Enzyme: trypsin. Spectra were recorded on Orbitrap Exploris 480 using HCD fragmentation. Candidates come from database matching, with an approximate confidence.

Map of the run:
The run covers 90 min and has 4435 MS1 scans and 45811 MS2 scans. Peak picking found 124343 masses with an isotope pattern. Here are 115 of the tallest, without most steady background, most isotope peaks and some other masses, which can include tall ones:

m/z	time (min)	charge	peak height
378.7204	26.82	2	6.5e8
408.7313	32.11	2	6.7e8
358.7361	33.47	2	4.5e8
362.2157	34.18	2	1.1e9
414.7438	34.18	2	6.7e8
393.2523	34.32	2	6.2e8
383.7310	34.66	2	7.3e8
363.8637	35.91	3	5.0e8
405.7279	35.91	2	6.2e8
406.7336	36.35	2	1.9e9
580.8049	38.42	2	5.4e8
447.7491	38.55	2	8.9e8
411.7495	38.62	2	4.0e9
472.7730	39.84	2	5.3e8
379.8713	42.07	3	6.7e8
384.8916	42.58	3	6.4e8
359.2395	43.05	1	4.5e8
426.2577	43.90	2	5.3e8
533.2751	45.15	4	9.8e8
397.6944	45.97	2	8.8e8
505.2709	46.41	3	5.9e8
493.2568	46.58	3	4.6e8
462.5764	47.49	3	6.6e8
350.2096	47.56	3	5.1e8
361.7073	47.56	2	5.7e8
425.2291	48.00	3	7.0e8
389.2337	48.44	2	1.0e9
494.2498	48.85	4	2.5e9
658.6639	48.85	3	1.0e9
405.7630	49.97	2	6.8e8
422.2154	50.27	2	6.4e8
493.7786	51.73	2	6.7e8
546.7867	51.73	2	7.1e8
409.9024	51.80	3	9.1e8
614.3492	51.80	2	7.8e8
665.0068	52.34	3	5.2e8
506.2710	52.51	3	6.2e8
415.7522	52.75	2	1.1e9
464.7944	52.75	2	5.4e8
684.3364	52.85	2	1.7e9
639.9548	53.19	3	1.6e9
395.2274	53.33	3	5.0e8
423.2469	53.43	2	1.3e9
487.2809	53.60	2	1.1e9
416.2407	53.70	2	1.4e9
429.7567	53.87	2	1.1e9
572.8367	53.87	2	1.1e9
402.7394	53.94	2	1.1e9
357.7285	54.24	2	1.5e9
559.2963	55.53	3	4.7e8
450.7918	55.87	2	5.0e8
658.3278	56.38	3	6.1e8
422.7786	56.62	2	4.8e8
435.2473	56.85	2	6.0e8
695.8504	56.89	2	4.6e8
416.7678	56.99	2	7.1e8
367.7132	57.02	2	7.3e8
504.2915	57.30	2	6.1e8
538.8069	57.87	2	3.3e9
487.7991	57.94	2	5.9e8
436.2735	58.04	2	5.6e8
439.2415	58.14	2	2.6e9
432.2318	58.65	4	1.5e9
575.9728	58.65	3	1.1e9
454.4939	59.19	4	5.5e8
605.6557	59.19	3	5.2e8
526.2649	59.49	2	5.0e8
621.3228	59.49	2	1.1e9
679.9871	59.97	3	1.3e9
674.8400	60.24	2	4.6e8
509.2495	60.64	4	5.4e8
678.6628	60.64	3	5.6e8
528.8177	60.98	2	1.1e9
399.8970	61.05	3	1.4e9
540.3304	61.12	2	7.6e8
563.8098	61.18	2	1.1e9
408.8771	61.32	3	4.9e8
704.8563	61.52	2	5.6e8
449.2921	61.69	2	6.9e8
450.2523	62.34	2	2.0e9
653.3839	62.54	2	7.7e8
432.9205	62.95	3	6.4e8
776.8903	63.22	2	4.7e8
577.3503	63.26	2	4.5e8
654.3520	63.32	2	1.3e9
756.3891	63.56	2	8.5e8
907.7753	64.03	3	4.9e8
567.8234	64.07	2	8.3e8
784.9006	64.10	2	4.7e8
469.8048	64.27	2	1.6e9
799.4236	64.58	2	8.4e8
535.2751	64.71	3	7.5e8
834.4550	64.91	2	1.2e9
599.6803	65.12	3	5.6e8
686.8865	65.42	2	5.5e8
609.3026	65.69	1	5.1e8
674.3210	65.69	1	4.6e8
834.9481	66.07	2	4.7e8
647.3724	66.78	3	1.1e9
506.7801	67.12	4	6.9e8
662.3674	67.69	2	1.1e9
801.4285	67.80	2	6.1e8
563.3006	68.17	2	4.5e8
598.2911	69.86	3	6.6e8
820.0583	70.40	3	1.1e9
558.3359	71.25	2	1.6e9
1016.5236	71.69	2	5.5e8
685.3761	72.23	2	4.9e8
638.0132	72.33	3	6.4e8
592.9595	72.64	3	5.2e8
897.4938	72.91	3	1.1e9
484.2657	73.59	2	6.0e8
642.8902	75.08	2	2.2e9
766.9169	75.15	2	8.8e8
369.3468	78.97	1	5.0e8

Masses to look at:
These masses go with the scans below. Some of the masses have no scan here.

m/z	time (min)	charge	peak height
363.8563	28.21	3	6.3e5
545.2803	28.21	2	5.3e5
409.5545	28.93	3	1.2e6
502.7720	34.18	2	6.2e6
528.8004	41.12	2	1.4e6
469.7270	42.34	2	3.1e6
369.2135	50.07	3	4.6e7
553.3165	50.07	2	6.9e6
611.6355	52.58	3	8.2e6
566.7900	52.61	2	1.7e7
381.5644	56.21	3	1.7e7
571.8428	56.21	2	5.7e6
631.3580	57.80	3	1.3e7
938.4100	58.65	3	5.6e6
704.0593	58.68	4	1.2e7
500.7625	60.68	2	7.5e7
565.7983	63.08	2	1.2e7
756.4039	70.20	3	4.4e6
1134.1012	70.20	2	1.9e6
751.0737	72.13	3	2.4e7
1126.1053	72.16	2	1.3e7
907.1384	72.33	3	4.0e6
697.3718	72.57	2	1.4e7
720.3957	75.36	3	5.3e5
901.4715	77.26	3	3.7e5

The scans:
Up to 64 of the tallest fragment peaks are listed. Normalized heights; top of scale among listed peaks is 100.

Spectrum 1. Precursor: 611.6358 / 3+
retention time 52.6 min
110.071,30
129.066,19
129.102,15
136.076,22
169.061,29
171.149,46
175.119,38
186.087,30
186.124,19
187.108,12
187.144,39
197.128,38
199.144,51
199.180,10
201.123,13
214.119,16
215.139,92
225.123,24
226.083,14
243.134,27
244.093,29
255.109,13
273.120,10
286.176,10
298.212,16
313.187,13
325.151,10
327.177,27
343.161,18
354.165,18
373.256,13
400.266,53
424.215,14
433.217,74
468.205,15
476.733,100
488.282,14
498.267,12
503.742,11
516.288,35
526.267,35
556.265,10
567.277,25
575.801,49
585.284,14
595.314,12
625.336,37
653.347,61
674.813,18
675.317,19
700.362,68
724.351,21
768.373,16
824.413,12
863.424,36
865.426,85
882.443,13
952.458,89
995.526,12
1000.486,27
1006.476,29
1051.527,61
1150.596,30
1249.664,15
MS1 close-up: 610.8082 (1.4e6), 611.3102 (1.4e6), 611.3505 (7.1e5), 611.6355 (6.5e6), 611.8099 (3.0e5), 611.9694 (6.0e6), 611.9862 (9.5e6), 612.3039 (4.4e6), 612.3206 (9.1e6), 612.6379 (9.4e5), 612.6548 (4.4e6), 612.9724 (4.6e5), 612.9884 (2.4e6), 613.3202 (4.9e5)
Candidate sequences:
1. GQSLVGYQHYPDDVVR - almost certain, 99%
Peaks accounted for:
110.071,Imm-H
136.076,Imm-Y
169.061,b2-NH3+
175.119,y1+
186.087,b2+
255.109,b3-H2O+
273.120,b3+
373.256,y3+
476.733,b9-H2O++
488.282,y4+
556.265,y9-NH3++
567.277,b10++
674.813,y11++
675.317,y11++ iso1
700.362,y6+
724.351,y12++
824.413,y14++
863.424,y7+
952.458,b9-H2O+
1000.486,y8+
Likely also present: ELENVVVVSPDHGGVQR, 3+, precursor 611.99. Ions: b2+ 243.134, y5+ 516.288, b5+ 585.284, y6+ 653.347, y7+ 768.373, y8+ 865.426, y10+ 1051.527, y11+ 1150.596, y12+ 1249.664

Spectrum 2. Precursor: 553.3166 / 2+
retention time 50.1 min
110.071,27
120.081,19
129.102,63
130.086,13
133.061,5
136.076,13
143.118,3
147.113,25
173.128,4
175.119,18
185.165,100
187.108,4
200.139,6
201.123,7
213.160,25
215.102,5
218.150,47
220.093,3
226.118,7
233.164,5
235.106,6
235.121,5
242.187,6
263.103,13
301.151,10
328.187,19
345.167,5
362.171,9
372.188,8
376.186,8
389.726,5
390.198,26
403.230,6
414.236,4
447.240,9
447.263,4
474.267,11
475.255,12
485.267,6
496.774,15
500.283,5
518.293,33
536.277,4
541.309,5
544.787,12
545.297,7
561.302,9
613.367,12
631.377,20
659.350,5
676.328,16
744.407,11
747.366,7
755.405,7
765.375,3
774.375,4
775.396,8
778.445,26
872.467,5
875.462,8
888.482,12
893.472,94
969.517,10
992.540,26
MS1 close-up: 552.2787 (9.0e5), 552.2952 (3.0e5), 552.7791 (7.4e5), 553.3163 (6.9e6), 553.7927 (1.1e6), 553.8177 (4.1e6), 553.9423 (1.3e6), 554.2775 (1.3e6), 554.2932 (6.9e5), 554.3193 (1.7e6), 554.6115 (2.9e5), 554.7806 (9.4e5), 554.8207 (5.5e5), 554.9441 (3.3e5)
Candidate sequences:
1. IVDFIKGDAK - almost certain, 99%
Peaks accounted for:
120.081,Imm-F
129.102,y1-H2O+
130.086,y1-NH3+
147.113,y1+
185.165,a2+
187.108,internal VD-CO
200.139,y2-H2O+
201.123,y2-NH3+
213.160,b2+
215.102,internal VD
218.150,y2+
235.106,internal DF-CO
242.187,internal IK
263.103,internal DF
301.151,internal KGD
328.187,b3+
362.171,internal VDF
372.188,y4-H2O+
376.186,internal DFI
389.726,y7++
390.198,y4+
414.236,internal IKGD
447.240,y8++
447.263,a4+
475.255,b4+
496.774,y9++
500.283,y5-H2O+
518.293,y5+
613.367,y6-H2O+
631.377,y6+
778.445,y7+
875.462,y8-H2O+
888.482,b8+
893.472,y8+
992.540,y9+

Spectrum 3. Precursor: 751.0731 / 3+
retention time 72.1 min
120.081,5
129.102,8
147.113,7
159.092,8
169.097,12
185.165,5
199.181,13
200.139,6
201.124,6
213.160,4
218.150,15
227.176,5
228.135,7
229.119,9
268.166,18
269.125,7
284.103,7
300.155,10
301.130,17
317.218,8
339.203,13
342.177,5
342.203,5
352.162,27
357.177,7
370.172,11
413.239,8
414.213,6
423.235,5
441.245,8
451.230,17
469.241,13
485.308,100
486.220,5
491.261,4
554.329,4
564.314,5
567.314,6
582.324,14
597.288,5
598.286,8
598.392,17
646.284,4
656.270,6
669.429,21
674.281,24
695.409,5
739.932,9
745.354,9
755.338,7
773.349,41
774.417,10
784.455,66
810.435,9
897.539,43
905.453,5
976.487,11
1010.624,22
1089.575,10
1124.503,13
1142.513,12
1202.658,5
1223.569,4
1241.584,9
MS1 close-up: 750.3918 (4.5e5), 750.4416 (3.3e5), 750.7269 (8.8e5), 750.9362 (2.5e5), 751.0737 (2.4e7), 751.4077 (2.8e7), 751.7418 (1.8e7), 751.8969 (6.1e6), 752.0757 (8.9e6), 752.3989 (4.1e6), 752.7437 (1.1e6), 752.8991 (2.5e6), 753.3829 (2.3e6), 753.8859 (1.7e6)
Candidate sequences:
1. AGVEEGMVPGGGTVLIDAIPAVAK - almost certain, 99%
Peaks accounted for:
129.102,y1-H2O+
147.113,y1+
169.097,internal PA
185.165,internal VL-CO
199.181,internal LI-CO
200.139,a3+
201.124,y2-NH3+
213.160,internal VL
218.150,y2+
227.176,internal LI
228.135,b3+
229.119,internal VE
268.166,internal PAV
269.125,internal PGGG
300.155,internal IDA
317.218,y3+
339.203,internal PAVA
342.203,internal LID
357.177,b4+
370.172,internal PGGGT
413.239,internal LIDA
469.241,internal PGGGTV
485.308,y5+
486.220,b5+
598.392,y6+
646.284,a7+
656.270,b7-H2O+
669.429,y7+
674.281,b7+
739.932,y16++
745.354,a8+
755.338,b8-H2O+
773.349,b8+
784.455,y8+
897.539,y9+
1010.624,y10+
1124.503,b13-H2O+
1142.513,b13+
1223.569,b14-H2O+
1241.584,b14+

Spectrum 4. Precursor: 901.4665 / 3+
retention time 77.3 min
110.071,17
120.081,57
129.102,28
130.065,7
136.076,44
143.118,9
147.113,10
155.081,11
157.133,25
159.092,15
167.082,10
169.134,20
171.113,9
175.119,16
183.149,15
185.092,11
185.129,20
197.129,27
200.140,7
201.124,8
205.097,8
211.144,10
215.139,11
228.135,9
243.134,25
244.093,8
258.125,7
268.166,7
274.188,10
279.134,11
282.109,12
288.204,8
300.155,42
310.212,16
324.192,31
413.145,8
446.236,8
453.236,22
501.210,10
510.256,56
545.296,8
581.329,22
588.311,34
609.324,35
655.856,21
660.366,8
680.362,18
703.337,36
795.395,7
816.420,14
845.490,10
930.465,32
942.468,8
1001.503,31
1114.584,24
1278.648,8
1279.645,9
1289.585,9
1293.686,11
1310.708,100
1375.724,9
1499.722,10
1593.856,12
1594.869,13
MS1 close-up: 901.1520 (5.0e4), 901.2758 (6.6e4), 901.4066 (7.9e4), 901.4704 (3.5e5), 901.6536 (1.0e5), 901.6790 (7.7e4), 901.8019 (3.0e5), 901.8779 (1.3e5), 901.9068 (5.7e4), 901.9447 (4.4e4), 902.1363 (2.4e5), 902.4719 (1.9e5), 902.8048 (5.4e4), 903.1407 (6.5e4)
Candidate sequences:
1. [Gln->pyro-Glu]-QVLEGVAWQDPSVPVLANIDGQEVR - almost certain, 99%
Peaks accounted for:
143.118,internal VA-CO
157.133,internal LA-CO
159.092,Imm-W
167.082,internal PS-H2O
169.134,internal VP-CO
171.113,internal VA
175.119,y1+
185.092,internal PS
185.129,internal LA
197.129,internal VP
200.140,internal NI-CO
215.139,internal LE-CO
228.135,internal NI
243.134,internal LE
244.093,internal QD
258.125,internal AW
274.188,y2+
300.155,internal LEG
310.212,internal PVL
324.192,b3+
453.236,b4+
501.210,internal AWQD
510.256,b5+
581.329,a6+
588.311,y5+
609.324,b6+
655.856,y12++
680.362,b7+
703.337,y6+
816.420,y7+
930.465,y8+
1001.503,y9+
1114.584,y10+
1293.686,y12-NH3+
1310.708,y12+
1593.856,y15+
1594.869,y15+ iso1

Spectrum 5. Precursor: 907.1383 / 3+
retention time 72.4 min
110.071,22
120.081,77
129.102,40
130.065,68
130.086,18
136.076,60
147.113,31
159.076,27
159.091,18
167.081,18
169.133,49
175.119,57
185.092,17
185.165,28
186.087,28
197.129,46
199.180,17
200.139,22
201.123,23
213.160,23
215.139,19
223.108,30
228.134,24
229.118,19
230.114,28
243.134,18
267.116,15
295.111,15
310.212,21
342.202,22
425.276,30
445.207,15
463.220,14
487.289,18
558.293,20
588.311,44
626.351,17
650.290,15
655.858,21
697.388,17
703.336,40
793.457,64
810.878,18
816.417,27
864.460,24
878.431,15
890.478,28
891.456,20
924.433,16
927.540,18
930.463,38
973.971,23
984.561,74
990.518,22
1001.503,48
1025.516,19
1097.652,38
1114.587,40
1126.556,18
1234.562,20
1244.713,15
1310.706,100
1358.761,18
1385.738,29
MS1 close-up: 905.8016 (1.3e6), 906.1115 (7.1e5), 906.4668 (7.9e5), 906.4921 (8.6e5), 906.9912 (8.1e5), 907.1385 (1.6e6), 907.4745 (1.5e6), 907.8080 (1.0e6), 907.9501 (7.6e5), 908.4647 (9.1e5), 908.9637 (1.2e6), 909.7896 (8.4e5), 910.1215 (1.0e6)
Relative to scan 4, this peptide measures about 17.02 Da heavier. The peaks in common include scan 4's y5+, y6+, y7+, y8+, y9+, y10+, y12+ and y12++. Shifted by that mass: that scan's b6+ to 626.351, b7+ to 697.388.
Candidate sequences:
1. QVLEGVAWQDPSVPVLANIDGQEVR - almost certain, 99%
Peaks accounted for:
159.091,Imm-W
175.119,y1+
200.139,a2+
228.134,b2+
310.212,internal PVL
342.202,internal VLE
588.311,y5+
626.351,b6+
655.858,y12++
697.388,b7+
703.336,y6+
816.417,y7+
930.463,y8+
1001.503,y9+
1114.587,y10+
1126.556,b10+
1310.706,y12+

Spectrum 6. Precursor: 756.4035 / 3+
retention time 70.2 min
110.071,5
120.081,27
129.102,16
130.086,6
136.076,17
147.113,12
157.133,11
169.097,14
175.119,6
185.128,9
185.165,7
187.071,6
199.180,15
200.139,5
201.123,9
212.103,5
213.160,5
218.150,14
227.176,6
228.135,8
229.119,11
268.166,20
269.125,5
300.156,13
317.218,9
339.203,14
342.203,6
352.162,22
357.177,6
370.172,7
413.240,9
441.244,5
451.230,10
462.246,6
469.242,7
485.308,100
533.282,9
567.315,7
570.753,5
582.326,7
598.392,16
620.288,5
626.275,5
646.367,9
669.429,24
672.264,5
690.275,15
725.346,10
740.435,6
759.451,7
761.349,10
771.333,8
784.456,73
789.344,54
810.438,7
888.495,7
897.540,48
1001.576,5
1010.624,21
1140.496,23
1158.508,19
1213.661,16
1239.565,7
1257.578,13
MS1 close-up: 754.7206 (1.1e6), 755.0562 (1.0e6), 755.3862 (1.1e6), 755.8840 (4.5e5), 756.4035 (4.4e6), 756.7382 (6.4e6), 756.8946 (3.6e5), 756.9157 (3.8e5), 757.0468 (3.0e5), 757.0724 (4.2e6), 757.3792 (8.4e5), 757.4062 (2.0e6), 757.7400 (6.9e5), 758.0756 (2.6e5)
Compared with scan 3, the neutral mass is about 15.99 Da heavier. Shared peaks include scan 3's y2+, y3+, y5+, y6+, y7+, y8+, y9+ and y10+. Shifted by that mass: scan 3's b7+ to 690.275, b8+ to 789.344, b13+ to 1158.508, b14+ to 1257.578.
Candidate sequences:
1. AGVEEGM[Oxidation]VPGGGTVLIDAIPAVAK - almost certain, 99%
Peaks accounted for:
129.102,y1-H2O+
130.086,y1-NH3+
147.113,y1+
157.133,internal AI-CO
169.097,internal PA
185.128,internal AI
185.165,internal VL-CO
187.071,internal EG
199.180,internal LI-CO
200.139,a3+
201.123,y2-NH3+
212.103,internal PGG
213.160,internal VL
218.150,y2+
227.176,internal LI
228.135,b3+
229.119,internal VE
268.166,internal PAV
269.125,internal PGGG
300.156,internal IDA
317.218,y3+
339.203,internal PAVA
342.203,internal LID
357.177,b4+
370.172,internal PGGGT
413.240,internal LIDA
469.242,internal PGGGTV
485.308,y5+
598.392,y6+
626.275,b7-CH4SO+
669.429,y7+
672.264,b7-H2O+
690.275,b7+
725.346,b8-CH4SO+
761.349,a8+
771.333,b8-H2O+
784.456,y8+
789.344,b8+
897.540,y9+
1010.624,y10+
1140.496,b13-H2O+
1158.508,b13+
1239.565,b14-H2O+
1257.578,b14+

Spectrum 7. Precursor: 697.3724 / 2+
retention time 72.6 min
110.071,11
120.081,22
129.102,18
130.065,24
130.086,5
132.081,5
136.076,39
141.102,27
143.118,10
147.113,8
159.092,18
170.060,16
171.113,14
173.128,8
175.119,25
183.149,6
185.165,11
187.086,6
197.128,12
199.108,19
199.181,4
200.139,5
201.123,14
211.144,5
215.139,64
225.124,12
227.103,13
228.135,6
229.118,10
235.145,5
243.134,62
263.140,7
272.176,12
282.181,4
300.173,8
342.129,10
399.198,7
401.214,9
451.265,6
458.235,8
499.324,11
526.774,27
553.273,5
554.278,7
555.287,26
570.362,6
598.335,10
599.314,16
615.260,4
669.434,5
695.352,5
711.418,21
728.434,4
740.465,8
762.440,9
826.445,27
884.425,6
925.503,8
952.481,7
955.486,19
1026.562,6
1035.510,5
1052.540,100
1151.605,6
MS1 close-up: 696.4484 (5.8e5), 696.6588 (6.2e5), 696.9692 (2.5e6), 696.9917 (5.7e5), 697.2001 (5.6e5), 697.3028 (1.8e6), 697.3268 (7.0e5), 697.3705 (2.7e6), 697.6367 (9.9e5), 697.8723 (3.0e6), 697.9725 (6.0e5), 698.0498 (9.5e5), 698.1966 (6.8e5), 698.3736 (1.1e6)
Candidate sequences:
1. ELVPEDLFYIR - almost certain, 99%
Peaks accounted for:
120.081,Imm-F
136.076,Imm-Y
175.119,y1+
197.128,internal VP
199.108,internal PE-CO
201.123,internal DL-CO
215.139,a2+
225.124,b2-H2O+
227.103,internal PE
229.118,internal DL
243.134,b2+
342.129,internal PED
451.265,y3+
526.774,y8++
598.335,y4+
711.418,y5+
826.445,y6+
955.486,y7+
1035.510,y8-NH3+
1052.540,y8+
1151.605,y9+

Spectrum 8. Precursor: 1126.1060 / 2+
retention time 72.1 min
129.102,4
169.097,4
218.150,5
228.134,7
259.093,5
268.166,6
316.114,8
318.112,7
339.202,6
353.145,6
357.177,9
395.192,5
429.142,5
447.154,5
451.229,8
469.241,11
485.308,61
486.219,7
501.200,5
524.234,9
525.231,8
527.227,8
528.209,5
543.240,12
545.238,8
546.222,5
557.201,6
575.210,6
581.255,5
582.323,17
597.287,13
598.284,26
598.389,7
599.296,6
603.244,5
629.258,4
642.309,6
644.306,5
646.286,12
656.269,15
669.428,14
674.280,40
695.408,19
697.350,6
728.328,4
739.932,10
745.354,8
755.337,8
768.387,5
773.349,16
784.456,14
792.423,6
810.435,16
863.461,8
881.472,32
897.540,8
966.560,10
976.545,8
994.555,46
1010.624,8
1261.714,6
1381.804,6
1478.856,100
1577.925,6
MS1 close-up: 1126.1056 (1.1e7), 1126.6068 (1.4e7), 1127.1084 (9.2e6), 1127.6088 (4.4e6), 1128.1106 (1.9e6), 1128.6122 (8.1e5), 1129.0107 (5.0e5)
Same neutral mass as scan 3, in a different charge state and at about the same time. Shared peaks include scan 3's y2+, y5+, y6+, y7+, y8+, y9+, y10+ and y16++.
Candidate sequences:
1. AGVEEGMVPGGGTVLIDAIPAVAK - almost certain, 99%
Peaks accounted for:
129.102,y1-H2O+
169.097,internal PA
218.150,y2+
228.134,b3+
259.093,internal EE
268.166,internal PAV
316.114,internal EEG
318.112,internal EGM
339.202,internal PAVA
357.177,b4+
447.154,internal EEGM
469.241,internal PGGGTV
485.308,y5+
486.219,b5+
525.231,b6-H2O+
543.240,b6+
598.389,y6+
646.286,a7+
656.269,b7-H2O+
669.428,y7+
674.280,b7+
739.932,y16++
745.354,a8+
755.337,b8-H2O+
773.349,b8+
784.456,y8+
897.540,y9+
1010.624,y10+
1381.804,y15+
1478.856,y16+
1577.925,y17+

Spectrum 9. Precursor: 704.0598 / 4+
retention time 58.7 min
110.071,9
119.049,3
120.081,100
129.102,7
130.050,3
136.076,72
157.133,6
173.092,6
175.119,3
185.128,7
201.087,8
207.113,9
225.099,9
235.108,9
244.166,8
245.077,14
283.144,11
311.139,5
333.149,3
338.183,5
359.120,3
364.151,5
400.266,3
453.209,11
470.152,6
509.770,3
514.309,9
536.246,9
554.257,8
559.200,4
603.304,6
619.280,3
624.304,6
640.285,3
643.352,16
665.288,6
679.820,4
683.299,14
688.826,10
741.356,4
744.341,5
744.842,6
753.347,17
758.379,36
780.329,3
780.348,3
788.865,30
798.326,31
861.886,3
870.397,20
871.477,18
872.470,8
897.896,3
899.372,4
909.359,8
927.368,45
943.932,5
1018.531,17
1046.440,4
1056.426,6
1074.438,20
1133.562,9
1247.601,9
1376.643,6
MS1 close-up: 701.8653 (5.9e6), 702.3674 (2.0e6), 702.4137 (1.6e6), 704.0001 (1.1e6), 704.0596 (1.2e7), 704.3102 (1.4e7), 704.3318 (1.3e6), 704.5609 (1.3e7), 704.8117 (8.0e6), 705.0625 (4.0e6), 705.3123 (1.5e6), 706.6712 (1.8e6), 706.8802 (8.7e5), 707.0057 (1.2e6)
Candidate sequences:
1. HSIDTEDEFYAEENDFIDENRPK - almost certain, 99%
Peaks accounted for:
110.071,Imm-H
120.081,Imm-F
129.102,y1-H2O+
136.076,Imm-Y
173.092,internal AE-CO
201.087,internal AE
207.113,internal YA-CO
225.099,b2+
235.108,internal YA
244.166,y2+
245.077,internal ED
283.144,internal FY-CO
311.139,internal FY
333.149,b6-H2O++
338.183,b3+
359.120,internal END
364.151,internal YAE
400.266,y3+
453.209,b4+
509.770,y8++
514.309,y4+
536.246,b5-H2O+
554.257,b5+
624.304,y10++
643.352,y5+
665.288,b6-H2O+
679.820,y11-H2O++
683.299,b6+
688.826,y11++
741.356,y6-NH3+
744.341,y12-H2O++
744.842,y12-H2O++ iso1
753.347,y12++
758.379,y6+
780.348,y13-NH3++
788.865,y13++
798.326,b7+
861.886,y14-NH3++
870.397,y14++
899.372,a8+
909.359,b8-H2O+
927.368,b8+
943.932,y15++
1018.531,y8+
1046.440,a9+
1056.426,b9-H2O+
1074.438,b9+
1133.562,y9+
1247.601,y10+
1376.643,y11+

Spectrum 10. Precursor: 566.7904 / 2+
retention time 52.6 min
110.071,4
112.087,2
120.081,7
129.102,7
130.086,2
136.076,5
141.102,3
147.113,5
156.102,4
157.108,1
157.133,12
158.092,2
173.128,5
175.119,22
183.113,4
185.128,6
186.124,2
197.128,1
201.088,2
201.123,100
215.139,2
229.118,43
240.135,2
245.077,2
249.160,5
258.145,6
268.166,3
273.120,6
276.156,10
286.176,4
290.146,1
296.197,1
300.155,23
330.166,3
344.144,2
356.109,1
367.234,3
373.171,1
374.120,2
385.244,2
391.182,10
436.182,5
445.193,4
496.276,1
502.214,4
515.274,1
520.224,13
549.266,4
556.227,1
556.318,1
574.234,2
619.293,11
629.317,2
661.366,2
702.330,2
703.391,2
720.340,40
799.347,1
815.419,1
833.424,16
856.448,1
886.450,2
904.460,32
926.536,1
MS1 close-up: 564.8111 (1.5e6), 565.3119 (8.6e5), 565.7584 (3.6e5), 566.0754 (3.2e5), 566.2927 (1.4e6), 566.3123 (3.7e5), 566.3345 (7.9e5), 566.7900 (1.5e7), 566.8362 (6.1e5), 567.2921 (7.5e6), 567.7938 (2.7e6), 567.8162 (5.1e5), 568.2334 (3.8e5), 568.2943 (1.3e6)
Candidate sequences:
1. DIAITVEDEK - almost certain, 99%
Peaks accounted for:
129.102,y1-H2O+
130.086,y1-NH3+
147.113,y1+
157.133,internal IA-CO
185.128,internal IA
197.128,internal IT-H2O
201.123,a2+
215.139,internal IT
229.118,b2+
245.077,internal ED
258.145,y2-H2O+
268.166,internal AIT-H2O
276.156,y2+
286.176,internal AIT
300.155,b3+
330.166,internal TVE
344.144,internal VED
356.109,internal EDE-H2O
373.171,y3-H2O+
374.120,internal EDE
385.244,internal AITV
391.182,y3+
445.193,internal TVED
496.276,b5-H2O+
502.214,y4-H2O+
520.224,y4+
619.293,y5+
702.330,y6-H2O+
720.340,y6+
815.419,y7-H2O+
833.424,y7+
886.450,y8-H2O+
904.460,y8+

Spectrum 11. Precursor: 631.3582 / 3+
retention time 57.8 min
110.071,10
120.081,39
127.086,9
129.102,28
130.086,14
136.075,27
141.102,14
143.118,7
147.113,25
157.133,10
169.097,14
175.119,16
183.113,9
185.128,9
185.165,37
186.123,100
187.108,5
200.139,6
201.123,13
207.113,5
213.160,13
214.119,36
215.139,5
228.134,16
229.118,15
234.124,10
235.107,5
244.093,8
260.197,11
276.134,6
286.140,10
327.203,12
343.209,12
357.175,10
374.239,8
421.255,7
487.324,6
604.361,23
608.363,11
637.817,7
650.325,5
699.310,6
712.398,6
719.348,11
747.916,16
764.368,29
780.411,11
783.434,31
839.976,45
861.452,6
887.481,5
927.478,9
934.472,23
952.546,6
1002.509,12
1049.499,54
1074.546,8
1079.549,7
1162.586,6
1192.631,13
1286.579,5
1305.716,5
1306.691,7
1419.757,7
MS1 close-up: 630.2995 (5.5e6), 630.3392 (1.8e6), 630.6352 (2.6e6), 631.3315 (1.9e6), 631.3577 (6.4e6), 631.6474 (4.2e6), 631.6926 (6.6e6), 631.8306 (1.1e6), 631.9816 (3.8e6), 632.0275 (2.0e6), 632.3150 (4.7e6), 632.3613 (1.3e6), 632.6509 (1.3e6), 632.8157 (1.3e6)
Candidate sequences:
1. NVLAATDVRPAPAELNLK - almost certain, 99%
Peaks accounted for:
129.102,y1-H2O+
130.086,y1-NH3+
147.113,y1+
186.123,a2+
214.119,b2+
260.197,y2+
327.203,b3+
357.175,internal ELN
374.239,y3+
487.324,y4+
604.361,y11++
712.398,y13++
747.916,y14++
783.434,y15++
839.976,y16++
952.546,y9+
1305.716,y12-NH3+

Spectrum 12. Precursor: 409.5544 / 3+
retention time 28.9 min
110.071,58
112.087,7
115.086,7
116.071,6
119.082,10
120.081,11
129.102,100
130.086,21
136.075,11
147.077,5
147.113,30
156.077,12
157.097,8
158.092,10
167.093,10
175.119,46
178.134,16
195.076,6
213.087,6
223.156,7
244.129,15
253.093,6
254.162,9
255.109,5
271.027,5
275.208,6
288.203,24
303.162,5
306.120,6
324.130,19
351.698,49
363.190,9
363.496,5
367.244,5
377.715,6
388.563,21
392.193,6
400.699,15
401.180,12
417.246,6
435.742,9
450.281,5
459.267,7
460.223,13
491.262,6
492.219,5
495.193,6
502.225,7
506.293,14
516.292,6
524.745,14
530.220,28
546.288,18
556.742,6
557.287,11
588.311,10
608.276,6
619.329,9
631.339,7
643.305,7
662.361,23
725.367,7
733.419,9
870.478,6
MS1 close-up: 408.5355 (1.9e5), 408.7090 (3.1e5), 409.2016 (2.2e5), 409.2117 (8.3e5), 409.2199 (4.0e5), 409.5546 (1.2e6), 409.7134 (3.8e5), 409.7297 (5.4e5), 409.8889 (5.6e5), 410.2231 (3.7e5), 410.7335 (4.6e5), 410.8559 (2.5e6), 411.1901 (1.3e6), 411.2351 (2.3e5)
Candidate sequences:
1. LDQHNISGSKK - almost certain, 99%
Peaks accounted for:
110.071,Imm-H
129.102,y1-H2O+
130.086,y1-NH3+
147.113,y1+
275.208,y2+
435.742,y8++
491.262,y9-NH3++
495.193,internal DQHN
506.293,y5+
557.287,y10++
608.276,b5+
733.419,y7+
870.478,y8+

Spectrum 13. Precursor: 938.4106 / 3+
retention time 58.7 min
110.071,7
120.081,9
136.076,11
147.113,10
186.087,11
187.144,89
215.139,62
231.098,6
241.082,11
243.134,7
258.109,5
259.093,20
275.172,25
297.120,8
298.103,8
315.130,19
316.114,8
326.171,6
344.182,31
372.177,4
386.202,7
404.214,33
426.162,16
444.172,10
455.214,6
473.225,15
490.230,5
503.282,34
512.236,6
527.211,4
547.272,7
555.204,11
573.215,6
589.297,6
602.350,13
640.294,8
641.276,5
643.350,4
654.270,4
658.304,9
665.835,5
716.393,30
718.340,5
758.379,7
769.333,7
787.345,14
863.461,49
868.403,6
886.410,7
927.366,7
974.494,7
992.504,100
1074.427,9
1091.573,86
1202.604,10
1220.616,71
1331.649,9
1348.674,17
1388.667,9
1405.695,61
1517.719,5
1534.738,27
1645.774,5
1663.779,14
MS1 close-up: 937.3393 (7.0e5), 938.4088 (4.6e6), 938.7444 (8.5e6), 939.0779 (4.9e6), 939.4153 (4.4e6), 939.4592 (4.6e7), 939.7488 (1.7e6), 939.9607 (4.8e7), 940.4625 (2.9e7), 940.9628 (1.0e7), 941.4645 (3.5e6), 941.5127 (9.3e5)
The same neutral mass as scan 9, in a different charge state and at about the same time. Recurring here: that scan's b8+, b9+, y5+ and y6+.
Candidate sequences:
1. HSIDTEDEFYAEENDFIDENRPK - about even, 60%
2. other - about even, 40%
Peaks accounted for:
110.071,Imm-H
120.081,Imm-F
136.076,Imm-Y
147.113,y1+
643.350,y5+
758.379,y6+
927.366,b8+
1074.427,b9+

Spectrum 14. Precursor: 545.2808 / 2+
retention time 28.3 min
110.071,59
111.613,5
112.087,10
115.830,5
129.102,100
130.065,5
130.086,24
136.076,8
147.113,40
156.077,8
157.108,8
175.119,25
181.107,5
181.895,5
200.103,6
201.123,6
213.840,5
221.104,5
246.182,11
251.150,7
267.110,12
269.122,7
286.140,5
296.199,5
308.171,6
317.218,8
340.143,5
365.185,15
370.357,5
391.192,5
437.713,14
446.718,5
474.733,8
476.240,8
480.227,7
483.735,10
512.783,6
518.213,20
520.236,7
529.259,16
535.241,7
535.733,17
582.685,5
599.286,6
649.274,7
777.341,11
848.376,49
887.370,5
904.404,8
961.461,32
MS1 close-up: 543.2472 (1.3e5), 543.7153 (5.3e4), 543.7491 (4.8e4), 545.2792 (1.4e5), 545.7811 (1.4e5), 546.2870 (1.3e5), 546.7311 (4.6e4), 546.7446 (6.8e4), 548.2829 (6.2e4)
Candidate sequences:
1. KLAQEESER - almost certain, 99%
Peaks accounted for:
112.087,Imm-R-NH3
157.108,y1-H2O+
175.119,y1+
296.199,b3-NH3+
391.192,y3+
520.236,y4+
649.274,y5+
777.341,y6+
848.376,y7+
961.461,y8+

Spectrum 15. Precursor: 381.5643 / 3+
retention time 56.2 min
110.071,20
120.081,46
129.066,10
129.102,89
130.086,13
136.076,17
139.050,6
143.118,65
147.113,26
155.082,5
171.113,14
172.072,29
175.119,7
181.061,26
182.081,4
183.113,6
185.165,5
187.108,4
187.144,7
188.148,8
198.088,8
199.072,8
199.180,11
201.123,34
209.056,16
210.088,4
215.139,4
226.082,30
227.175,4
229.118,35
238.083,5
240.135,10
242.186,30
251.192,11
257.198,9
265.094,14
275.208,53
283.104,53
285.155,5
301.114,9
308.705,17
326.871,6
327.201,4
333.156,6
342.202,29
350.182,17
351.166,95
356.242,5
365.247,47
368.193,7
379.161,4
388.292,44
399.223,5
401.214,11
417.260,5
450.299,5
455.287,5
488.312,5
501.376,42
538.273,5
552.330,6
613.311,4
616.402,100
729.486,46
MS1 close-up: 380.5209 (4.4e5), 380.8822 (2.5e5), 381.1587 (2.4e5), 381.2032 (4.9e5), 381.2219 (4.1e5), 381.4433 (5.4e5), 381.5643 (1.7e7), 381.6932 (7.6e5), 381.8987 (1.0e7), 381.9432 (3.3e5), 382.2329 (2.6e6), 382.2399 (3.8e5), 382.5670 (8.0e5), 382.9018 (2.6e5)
Candidate sequences:
1. ENGIIDIIKK - almost certain, 99%
Peaks accounted for:
129.102,y1-H2O+
130.086,y1-NH3+
147.113,y1+
226.082,b2-H2O+
251.192,y4++
257.198,y2-H2O+
275.208,y2+
283.104,b3-H2O+
285.155,internal NGI
301.114,b3+
308.705,y5++
342.202,internal IID
356.242,y6-H2O++
365.247,y6++
388.292,y3+
399.223,internal GIID
450.299,y8++
455.287,internal IIDI
501.376,y4+
616.402,y5+
729.486,y6+

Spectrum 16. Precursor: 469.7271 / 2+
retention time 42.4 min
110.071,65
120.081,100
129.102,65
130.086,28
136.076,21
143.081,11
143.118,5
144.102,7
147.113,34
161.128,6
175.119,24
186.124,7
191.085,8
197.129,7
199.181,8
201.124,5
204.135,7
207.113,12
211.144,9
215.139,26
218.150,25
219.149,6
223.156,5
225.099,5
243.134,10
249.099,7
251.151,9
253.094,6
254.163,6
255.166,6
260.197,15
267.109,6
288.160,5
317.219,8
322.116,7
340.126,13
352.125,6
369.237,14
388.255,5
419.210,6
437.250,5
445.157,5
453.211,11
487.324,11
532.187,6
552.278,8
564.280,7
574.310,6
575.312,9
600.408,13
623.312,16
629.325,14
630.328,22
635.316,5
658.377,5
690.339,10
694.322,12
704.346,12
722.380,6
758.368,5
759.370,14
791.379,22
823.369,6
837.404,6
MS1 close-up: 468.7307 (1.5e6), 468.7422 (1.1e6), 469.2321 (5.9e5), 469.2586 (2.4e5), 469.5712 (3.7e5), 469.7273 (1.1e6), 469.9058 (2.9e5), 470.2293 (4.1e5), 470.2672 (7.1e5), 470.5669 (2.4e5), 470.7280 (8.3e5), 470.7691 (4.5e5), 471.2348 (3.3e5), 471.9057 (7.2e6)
Candidate sequences:
1. FSDEEAIK - highly likely, 95%
Peaks accounted for:
120.081,Imm-F
129.102,y1-H2O+
130.086,y1-NH3+
147.113,y1+
207.113,a2+
260.197,y2+
445.157,internal DEEA
704.346,y6+
791.379,y7+

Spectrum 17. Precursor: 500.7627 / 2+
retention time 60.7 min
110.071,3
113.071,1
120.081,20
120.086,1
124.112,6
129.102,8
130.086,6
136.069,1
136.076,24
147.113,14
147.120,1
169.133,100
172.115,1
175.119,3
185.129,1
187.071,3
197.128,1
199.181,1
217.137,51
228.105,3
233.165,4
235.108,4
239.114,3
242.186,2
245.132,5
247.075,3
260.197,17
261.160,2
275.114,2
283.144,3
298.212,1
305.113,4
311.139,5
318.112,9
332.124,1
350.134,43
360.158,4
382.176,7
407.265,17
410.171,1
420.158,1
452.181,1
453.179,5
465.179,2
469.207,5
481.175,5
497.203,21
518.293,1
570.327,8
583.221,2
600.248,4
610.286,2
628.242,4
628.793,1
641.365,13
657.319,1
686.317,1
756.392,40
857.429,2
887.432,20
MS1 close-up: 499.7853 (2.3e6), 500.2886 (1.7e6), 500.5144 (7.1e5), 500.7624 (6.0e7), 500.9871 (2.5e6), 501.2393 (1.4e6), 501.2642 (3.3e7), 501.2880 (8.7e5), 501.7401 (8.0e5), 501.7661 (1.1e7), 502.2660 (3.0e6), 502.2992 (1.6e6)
Candidate sequences:
1. LMDAYFIK - almost certain, 99%
Peaks accounted for:
120.081,Imm-F
129.102,y1-H2O+
130.086,y1-NH3+
136.076,Imm-Y
147.113,y1+
187.071,internal DA
217.137,a2+
233.165,internal FI-CO
235.108,internal AY
242.186,y2-H2O+
245.132,b2+
247.075,internal MD
260.197,y2+
261.160,internal FI
283.144,internal YF-CO
311.139,internal YF
318.112,internal MDA
350.134,internal DAY
360.158,b3+
382.176,internal AYF
407.265,y3+
481.175,internal MDAY
497.203,internal DAYF
570.327,y4+
641.365,y5+
756.392,y6+
887.432,y7+

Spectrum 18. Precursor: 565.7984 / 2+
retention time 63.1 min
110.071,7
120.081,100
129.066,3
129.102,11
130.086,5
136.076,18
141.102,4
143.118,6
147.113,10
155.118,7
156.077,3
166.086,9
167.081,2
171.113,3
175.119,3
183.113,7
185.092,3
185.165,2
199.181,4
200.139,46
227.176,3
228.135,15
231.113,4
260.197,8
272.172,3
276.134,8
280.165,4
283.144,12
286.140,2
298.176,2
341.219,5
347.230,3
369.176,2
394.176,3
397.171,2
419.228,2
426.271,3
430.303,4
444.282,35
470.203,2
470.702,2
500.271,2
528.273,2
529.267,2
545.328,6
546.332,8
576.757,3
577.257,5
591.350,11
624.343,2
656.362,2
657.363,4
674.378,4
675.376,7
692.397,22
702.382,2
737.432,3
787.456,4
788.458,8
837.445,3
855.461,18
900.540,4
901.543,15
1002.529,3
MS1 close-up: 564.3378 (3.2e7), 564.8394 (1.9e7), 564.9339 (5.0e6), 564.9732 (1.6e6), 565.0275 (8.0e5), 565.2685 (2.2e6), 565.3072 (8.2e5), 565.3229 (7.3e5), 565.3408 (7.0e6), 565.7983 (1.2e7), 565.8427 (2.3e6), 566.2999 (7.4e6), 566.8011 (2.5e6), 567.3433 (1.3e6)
Candidate sequences:
1. GAFYTFPSIK - almost certain, 99%
Peaks accounted for:
120.081,Imm-F
129.066,b2+
129.102,y1-H2O+
130.086,y1-NH3+
136.076,Imm-Y
147.113,y1+
167.081,internal PS-H2O
185.092,internal PS
260.197,y2+
276.134,b3+
280.165,internal PSI-H2O
298.176,internal PSI
347.230,y3+
419.228,y7-H2O++
426.271,y4-H2O+
444.282,y4+
591.350,y5+
675.376,y6-NH3+
692.397,y6+
837.445,y7-H2O+
855.461,y7+
1002.529,y8+

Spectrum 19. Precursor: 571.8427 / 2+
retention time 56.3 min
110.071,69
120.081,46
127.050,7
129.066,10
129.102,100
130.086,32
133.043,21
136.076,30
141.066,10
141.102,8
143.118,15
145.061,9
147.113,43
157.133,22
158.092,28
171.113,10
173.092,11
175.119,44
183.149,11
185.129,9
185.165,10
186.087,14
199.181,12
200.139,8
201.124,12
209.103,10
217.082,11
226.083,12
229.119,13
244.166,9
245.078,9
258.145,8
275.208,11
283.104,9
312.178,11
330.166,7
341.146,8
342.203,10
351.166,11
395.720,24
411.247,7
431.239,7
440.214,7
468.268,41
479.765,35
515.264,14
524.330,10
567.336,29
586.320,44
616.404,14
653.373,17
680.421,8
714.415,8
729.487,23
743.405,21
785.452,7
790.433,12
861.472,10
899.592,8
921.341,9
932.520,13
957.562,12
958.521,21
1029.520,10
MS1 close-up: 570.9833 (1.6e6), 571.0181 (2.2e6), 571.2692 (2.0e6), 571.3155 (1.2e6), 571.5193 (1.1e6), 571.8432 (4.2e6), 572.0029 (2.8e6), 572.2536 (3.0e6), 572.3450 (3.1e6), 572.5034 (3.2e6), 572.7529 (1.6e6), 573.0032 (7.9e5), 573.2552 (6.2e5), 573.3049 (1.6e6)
The same neutral mass as scan 15, at another charge and at about the same time. Recurring here: that scan's y1+, y2+, y5+ and y6+.
Candidate sequences:
1. ENGIIDIIKK - highly likely, 90%
Peaks accounted for:
129.102,y1-H2O+
130.086,y1-NH3+
147.113,y1+
226.083,b2-H2O+
275.208,y2+
283.104,b3-H2O+
616.404,y5+
729.487,y6+
899.592,y8+

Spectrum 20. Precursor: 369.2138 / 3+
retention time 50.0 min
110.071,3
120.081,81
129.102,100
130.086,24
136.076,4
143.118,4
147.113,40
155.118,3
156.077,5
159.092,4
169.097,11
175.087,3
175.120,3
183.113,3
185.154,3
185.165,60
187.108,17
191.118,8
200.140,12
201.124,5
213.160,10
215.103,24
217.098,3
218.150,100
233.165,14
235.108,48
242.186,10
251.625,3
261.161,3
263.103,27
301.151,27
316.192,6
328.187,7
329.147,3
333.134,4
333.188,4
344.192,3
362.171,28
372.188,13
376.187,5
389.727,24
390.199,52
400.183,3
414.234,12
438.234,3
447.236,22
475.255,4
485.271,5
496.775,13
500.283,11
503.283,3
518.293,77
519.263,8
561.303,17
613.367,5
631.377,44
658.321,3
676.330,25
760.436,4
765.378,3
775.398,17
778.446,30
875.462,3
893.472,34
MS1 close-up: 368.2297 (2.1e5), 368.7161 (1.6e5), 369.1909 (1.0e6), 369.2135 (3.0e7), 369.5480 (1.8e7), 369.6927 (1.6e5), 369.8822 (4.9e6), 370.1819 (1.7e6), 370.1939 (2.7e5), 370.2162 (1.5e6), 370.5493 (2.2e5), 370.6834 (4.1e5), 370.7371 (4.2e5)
Same neutral mass as scan 2, at another charge and at about the same time. The peaks in common include that scan's y4+, y5+, y6+, y7+, y7++, y8+, y8++ and y9++.
Candidate sequences:
1. IVDFIKGDAK - almost certain, 99%
Peaks accounted for:
120.081,Imm-F
129.102,y1-H2O+
130.086,y1-NH3+
147.113,y1+
185.165,a2+
187.108,internal VD-CO
200.140,y2-H2O+
201.124,y2-NH3+
213.160,b2+
215.103,internal VD
218.150,y2+
233.165,internal FI-CO
235.108,internal DF-CO
242.186,internal IK
261.161,internal FI
263.103,internal DF
301.151,internal KGD
316.192,y6++
328.187,b3+
362.171,internal VDF
372.188,y4-H2O+
376.187,internal DFI
389.727,y7++
390.199,y4+
414.234,internal IKGD
438.234,y8-H2O++
447.236,y8++
475.255,b4+
496.775,y9++
500.283,y5-H2O+
518.293,y5+
613.367,y6-H2O+
631.377,y6+
760.436,y7-H2O+
778.446,y7+
875.462,y8-H2O+
893.472,y8+

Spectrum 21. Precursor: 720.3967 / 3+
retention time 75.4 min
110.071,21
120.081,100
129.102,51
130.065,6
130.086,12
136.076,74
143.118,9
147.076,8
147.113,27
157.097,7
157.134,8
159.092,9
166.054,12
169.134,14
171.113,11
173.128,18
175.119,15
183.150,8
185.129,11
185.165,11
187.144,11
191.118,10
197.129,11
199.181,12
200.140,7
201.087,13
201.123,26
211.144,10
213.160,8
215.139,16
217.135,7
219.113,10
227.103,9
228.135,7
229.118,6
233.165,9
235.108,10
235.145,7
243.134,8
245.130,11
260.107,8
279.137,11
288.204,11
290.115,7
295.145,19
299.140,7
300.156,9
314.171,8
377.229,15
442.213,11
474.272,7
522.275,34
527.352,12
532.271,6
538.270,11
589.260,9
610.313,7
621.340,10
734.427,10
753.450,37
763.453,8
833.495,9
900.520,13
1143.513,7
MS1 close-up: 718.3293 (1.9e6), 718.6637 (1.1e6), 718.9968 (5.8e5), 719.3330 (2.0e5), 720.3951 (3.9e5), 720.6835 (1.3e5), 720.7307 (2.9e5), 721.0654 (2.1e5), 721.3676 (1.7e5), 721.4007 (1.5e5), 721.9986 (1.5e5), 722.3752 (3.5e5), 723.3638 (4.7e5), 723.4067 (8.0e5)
Candidate sequences:
1. VGNIGTQELYALFPEGPLLK - highly likely, 90%
Peaks accounted for:
120.081,Imm-F
129.102,a2+
130.086,y1-NH3+
136.076,Imm-Y
147.113,y1+
157.097,b2+
187.144,y3++
377.229,y7++
527.352,y5+
753.450,y7+
900.520,y8+

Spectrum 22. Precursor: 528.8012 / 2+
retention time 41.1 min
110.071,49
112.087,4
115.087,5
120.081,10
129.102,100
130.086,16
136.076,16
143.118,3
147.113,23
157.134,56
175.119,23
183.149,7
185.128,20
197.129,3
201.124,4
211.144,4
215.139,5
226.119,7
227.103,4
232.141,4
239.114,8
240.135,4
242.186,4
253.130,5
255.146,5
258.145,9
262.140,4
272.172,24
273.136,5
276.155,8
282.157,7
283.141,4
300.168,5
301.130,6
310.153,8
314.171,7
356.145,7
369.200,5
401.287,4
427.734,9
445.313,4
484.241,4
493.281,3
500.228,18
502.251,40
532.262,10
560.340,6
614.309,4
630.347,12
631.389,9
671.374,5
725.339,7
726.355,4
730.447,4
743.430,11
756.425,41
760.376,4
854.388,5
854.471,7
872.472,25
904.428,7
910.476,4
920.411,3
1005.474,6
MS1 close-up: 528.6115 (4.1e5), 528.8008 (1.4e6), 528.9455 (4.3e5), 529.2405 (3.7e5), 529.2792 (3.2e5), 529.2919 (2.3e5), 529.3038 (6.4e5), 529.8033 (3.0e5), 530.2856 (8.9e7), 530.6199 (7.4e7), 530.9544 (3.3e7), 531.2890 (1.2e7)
Candidate sequences:
1. AIELKPEEK - almost certain, 99%
Peaks accounted for:
129.102,y1-H2O+
130.086,y1-NH3+
147.113,y1+
157.134,a2+
185.128,b2+
258.145,y2-H2O+
276.155,y2+
314.171,b3+
356.145,internal PEE
427.734,y7-H2O++
484.241,y4-H2O+
493.281,y8++
502.251,y4+
630.347,y5+
743.430,y6+
872.472,y7+

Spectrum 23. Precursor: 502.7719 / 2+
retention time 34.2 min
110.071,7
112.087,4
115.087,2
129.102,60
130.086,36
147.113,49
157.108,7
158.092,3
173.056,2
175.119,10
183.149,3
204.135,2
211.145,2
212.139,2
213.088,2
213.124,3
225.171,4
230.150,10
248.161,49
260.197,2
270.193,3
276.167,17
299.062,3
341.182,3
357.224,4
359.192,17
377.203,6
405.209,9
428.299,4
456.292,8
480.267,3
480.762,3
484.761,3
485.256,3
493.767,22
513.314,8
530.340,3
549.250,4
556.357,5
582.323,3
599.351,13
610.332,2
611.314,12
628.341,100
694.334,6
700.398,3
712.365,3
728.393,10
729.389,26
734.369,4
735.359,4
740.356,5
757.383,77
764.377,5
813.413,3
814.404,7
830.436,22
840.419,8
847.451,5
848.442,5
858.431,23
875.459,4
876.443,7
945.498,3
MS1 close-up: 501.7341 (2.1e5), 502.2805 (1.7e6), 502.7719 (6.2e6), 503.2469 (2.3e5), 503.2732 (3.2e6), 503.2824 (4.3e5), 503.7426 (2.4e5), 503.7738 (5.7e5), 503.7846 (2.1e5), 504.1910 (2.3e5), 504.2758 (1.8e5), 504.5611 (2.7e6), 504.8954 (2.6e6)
Candidate sequences:
1. RLSVGDETK - almost certain, 99%
Peaks accounted for:
112.087,Imm-R-NH3
129.102,y1-H2O+
130.086,y1-NH3+
147.113,y1+
173.056,internal GD
230.150,y2-H2O+
248.161,y2+
270.193,b2+
357.224,b3+
359.192,y3-H2O+
377.203,y3+
428.299,a4+
456.292,b4+
493.767,precursor-H2O++
513.314,b5+
549.250,y5+
610.332,b6-H2O+
611.314,b6-NH3+
628.341,b6+
729.389,a7+
735.359,y7+
740.356,b7-NH3+
757.383,b7+
830.436,a8+
840.419,b8-H2O+
848.442,y8+
858.431,b8+

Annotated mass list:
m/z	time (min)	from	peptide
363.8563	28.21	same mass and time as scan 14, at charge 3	KLAQEESER
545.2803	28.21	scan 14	KLAQEESER
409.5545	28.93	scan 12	LDQHNISGSKK
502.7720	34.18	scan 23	RLSVGDETK
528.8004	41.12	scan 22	AIELKPEEK
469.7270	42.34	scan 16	FSDEEAIK
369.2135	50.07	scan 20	IVDFIKGDAK
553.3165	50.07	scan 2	IVDFIKGDAK
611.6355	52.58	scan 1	GQSLVGYQHYPDDVVR
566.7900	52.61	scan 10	DIAITVEDEK
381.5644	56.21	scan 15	ENGIIDIIKK
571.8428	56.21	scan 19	ENGIIDIIKK
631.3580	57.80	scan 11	NVLAATDVRPAPAELNLK
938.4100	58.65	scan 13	HSIDTEDEFYAEENDFIDENRPK (uncertain)
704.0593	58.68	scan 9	HSIDTEDEFYAEENDFIDENRPK
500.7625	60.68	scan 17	LMDAYFIK
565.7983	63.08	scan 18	GAFYTFPSIK
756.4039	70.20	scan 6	AGVEEGM[Oxidation]VPGGGTVLIDAIPAVAK
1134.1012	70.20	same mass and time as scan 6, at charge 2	AGVEEGM[Oxidation]VPGGGTVLIDAIPAVAK
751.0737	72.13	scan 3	AGVEEGMVPGGGTVLIDAIPAVAK
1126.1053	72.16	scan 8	AGVEEGMVPGGGTVLIDAIPAVAK
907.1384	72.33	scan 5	QVLEGVAWQDPSVPVLANIDGQEVR
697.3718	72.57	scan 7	ELVPEDLFYIR
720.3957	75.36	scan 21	VGNIGTQELYALFPEGPLLK
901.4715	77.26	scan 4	[Gln->pyro-Glu]-QVLEGVAWQDPSVPVLANIDGQEVR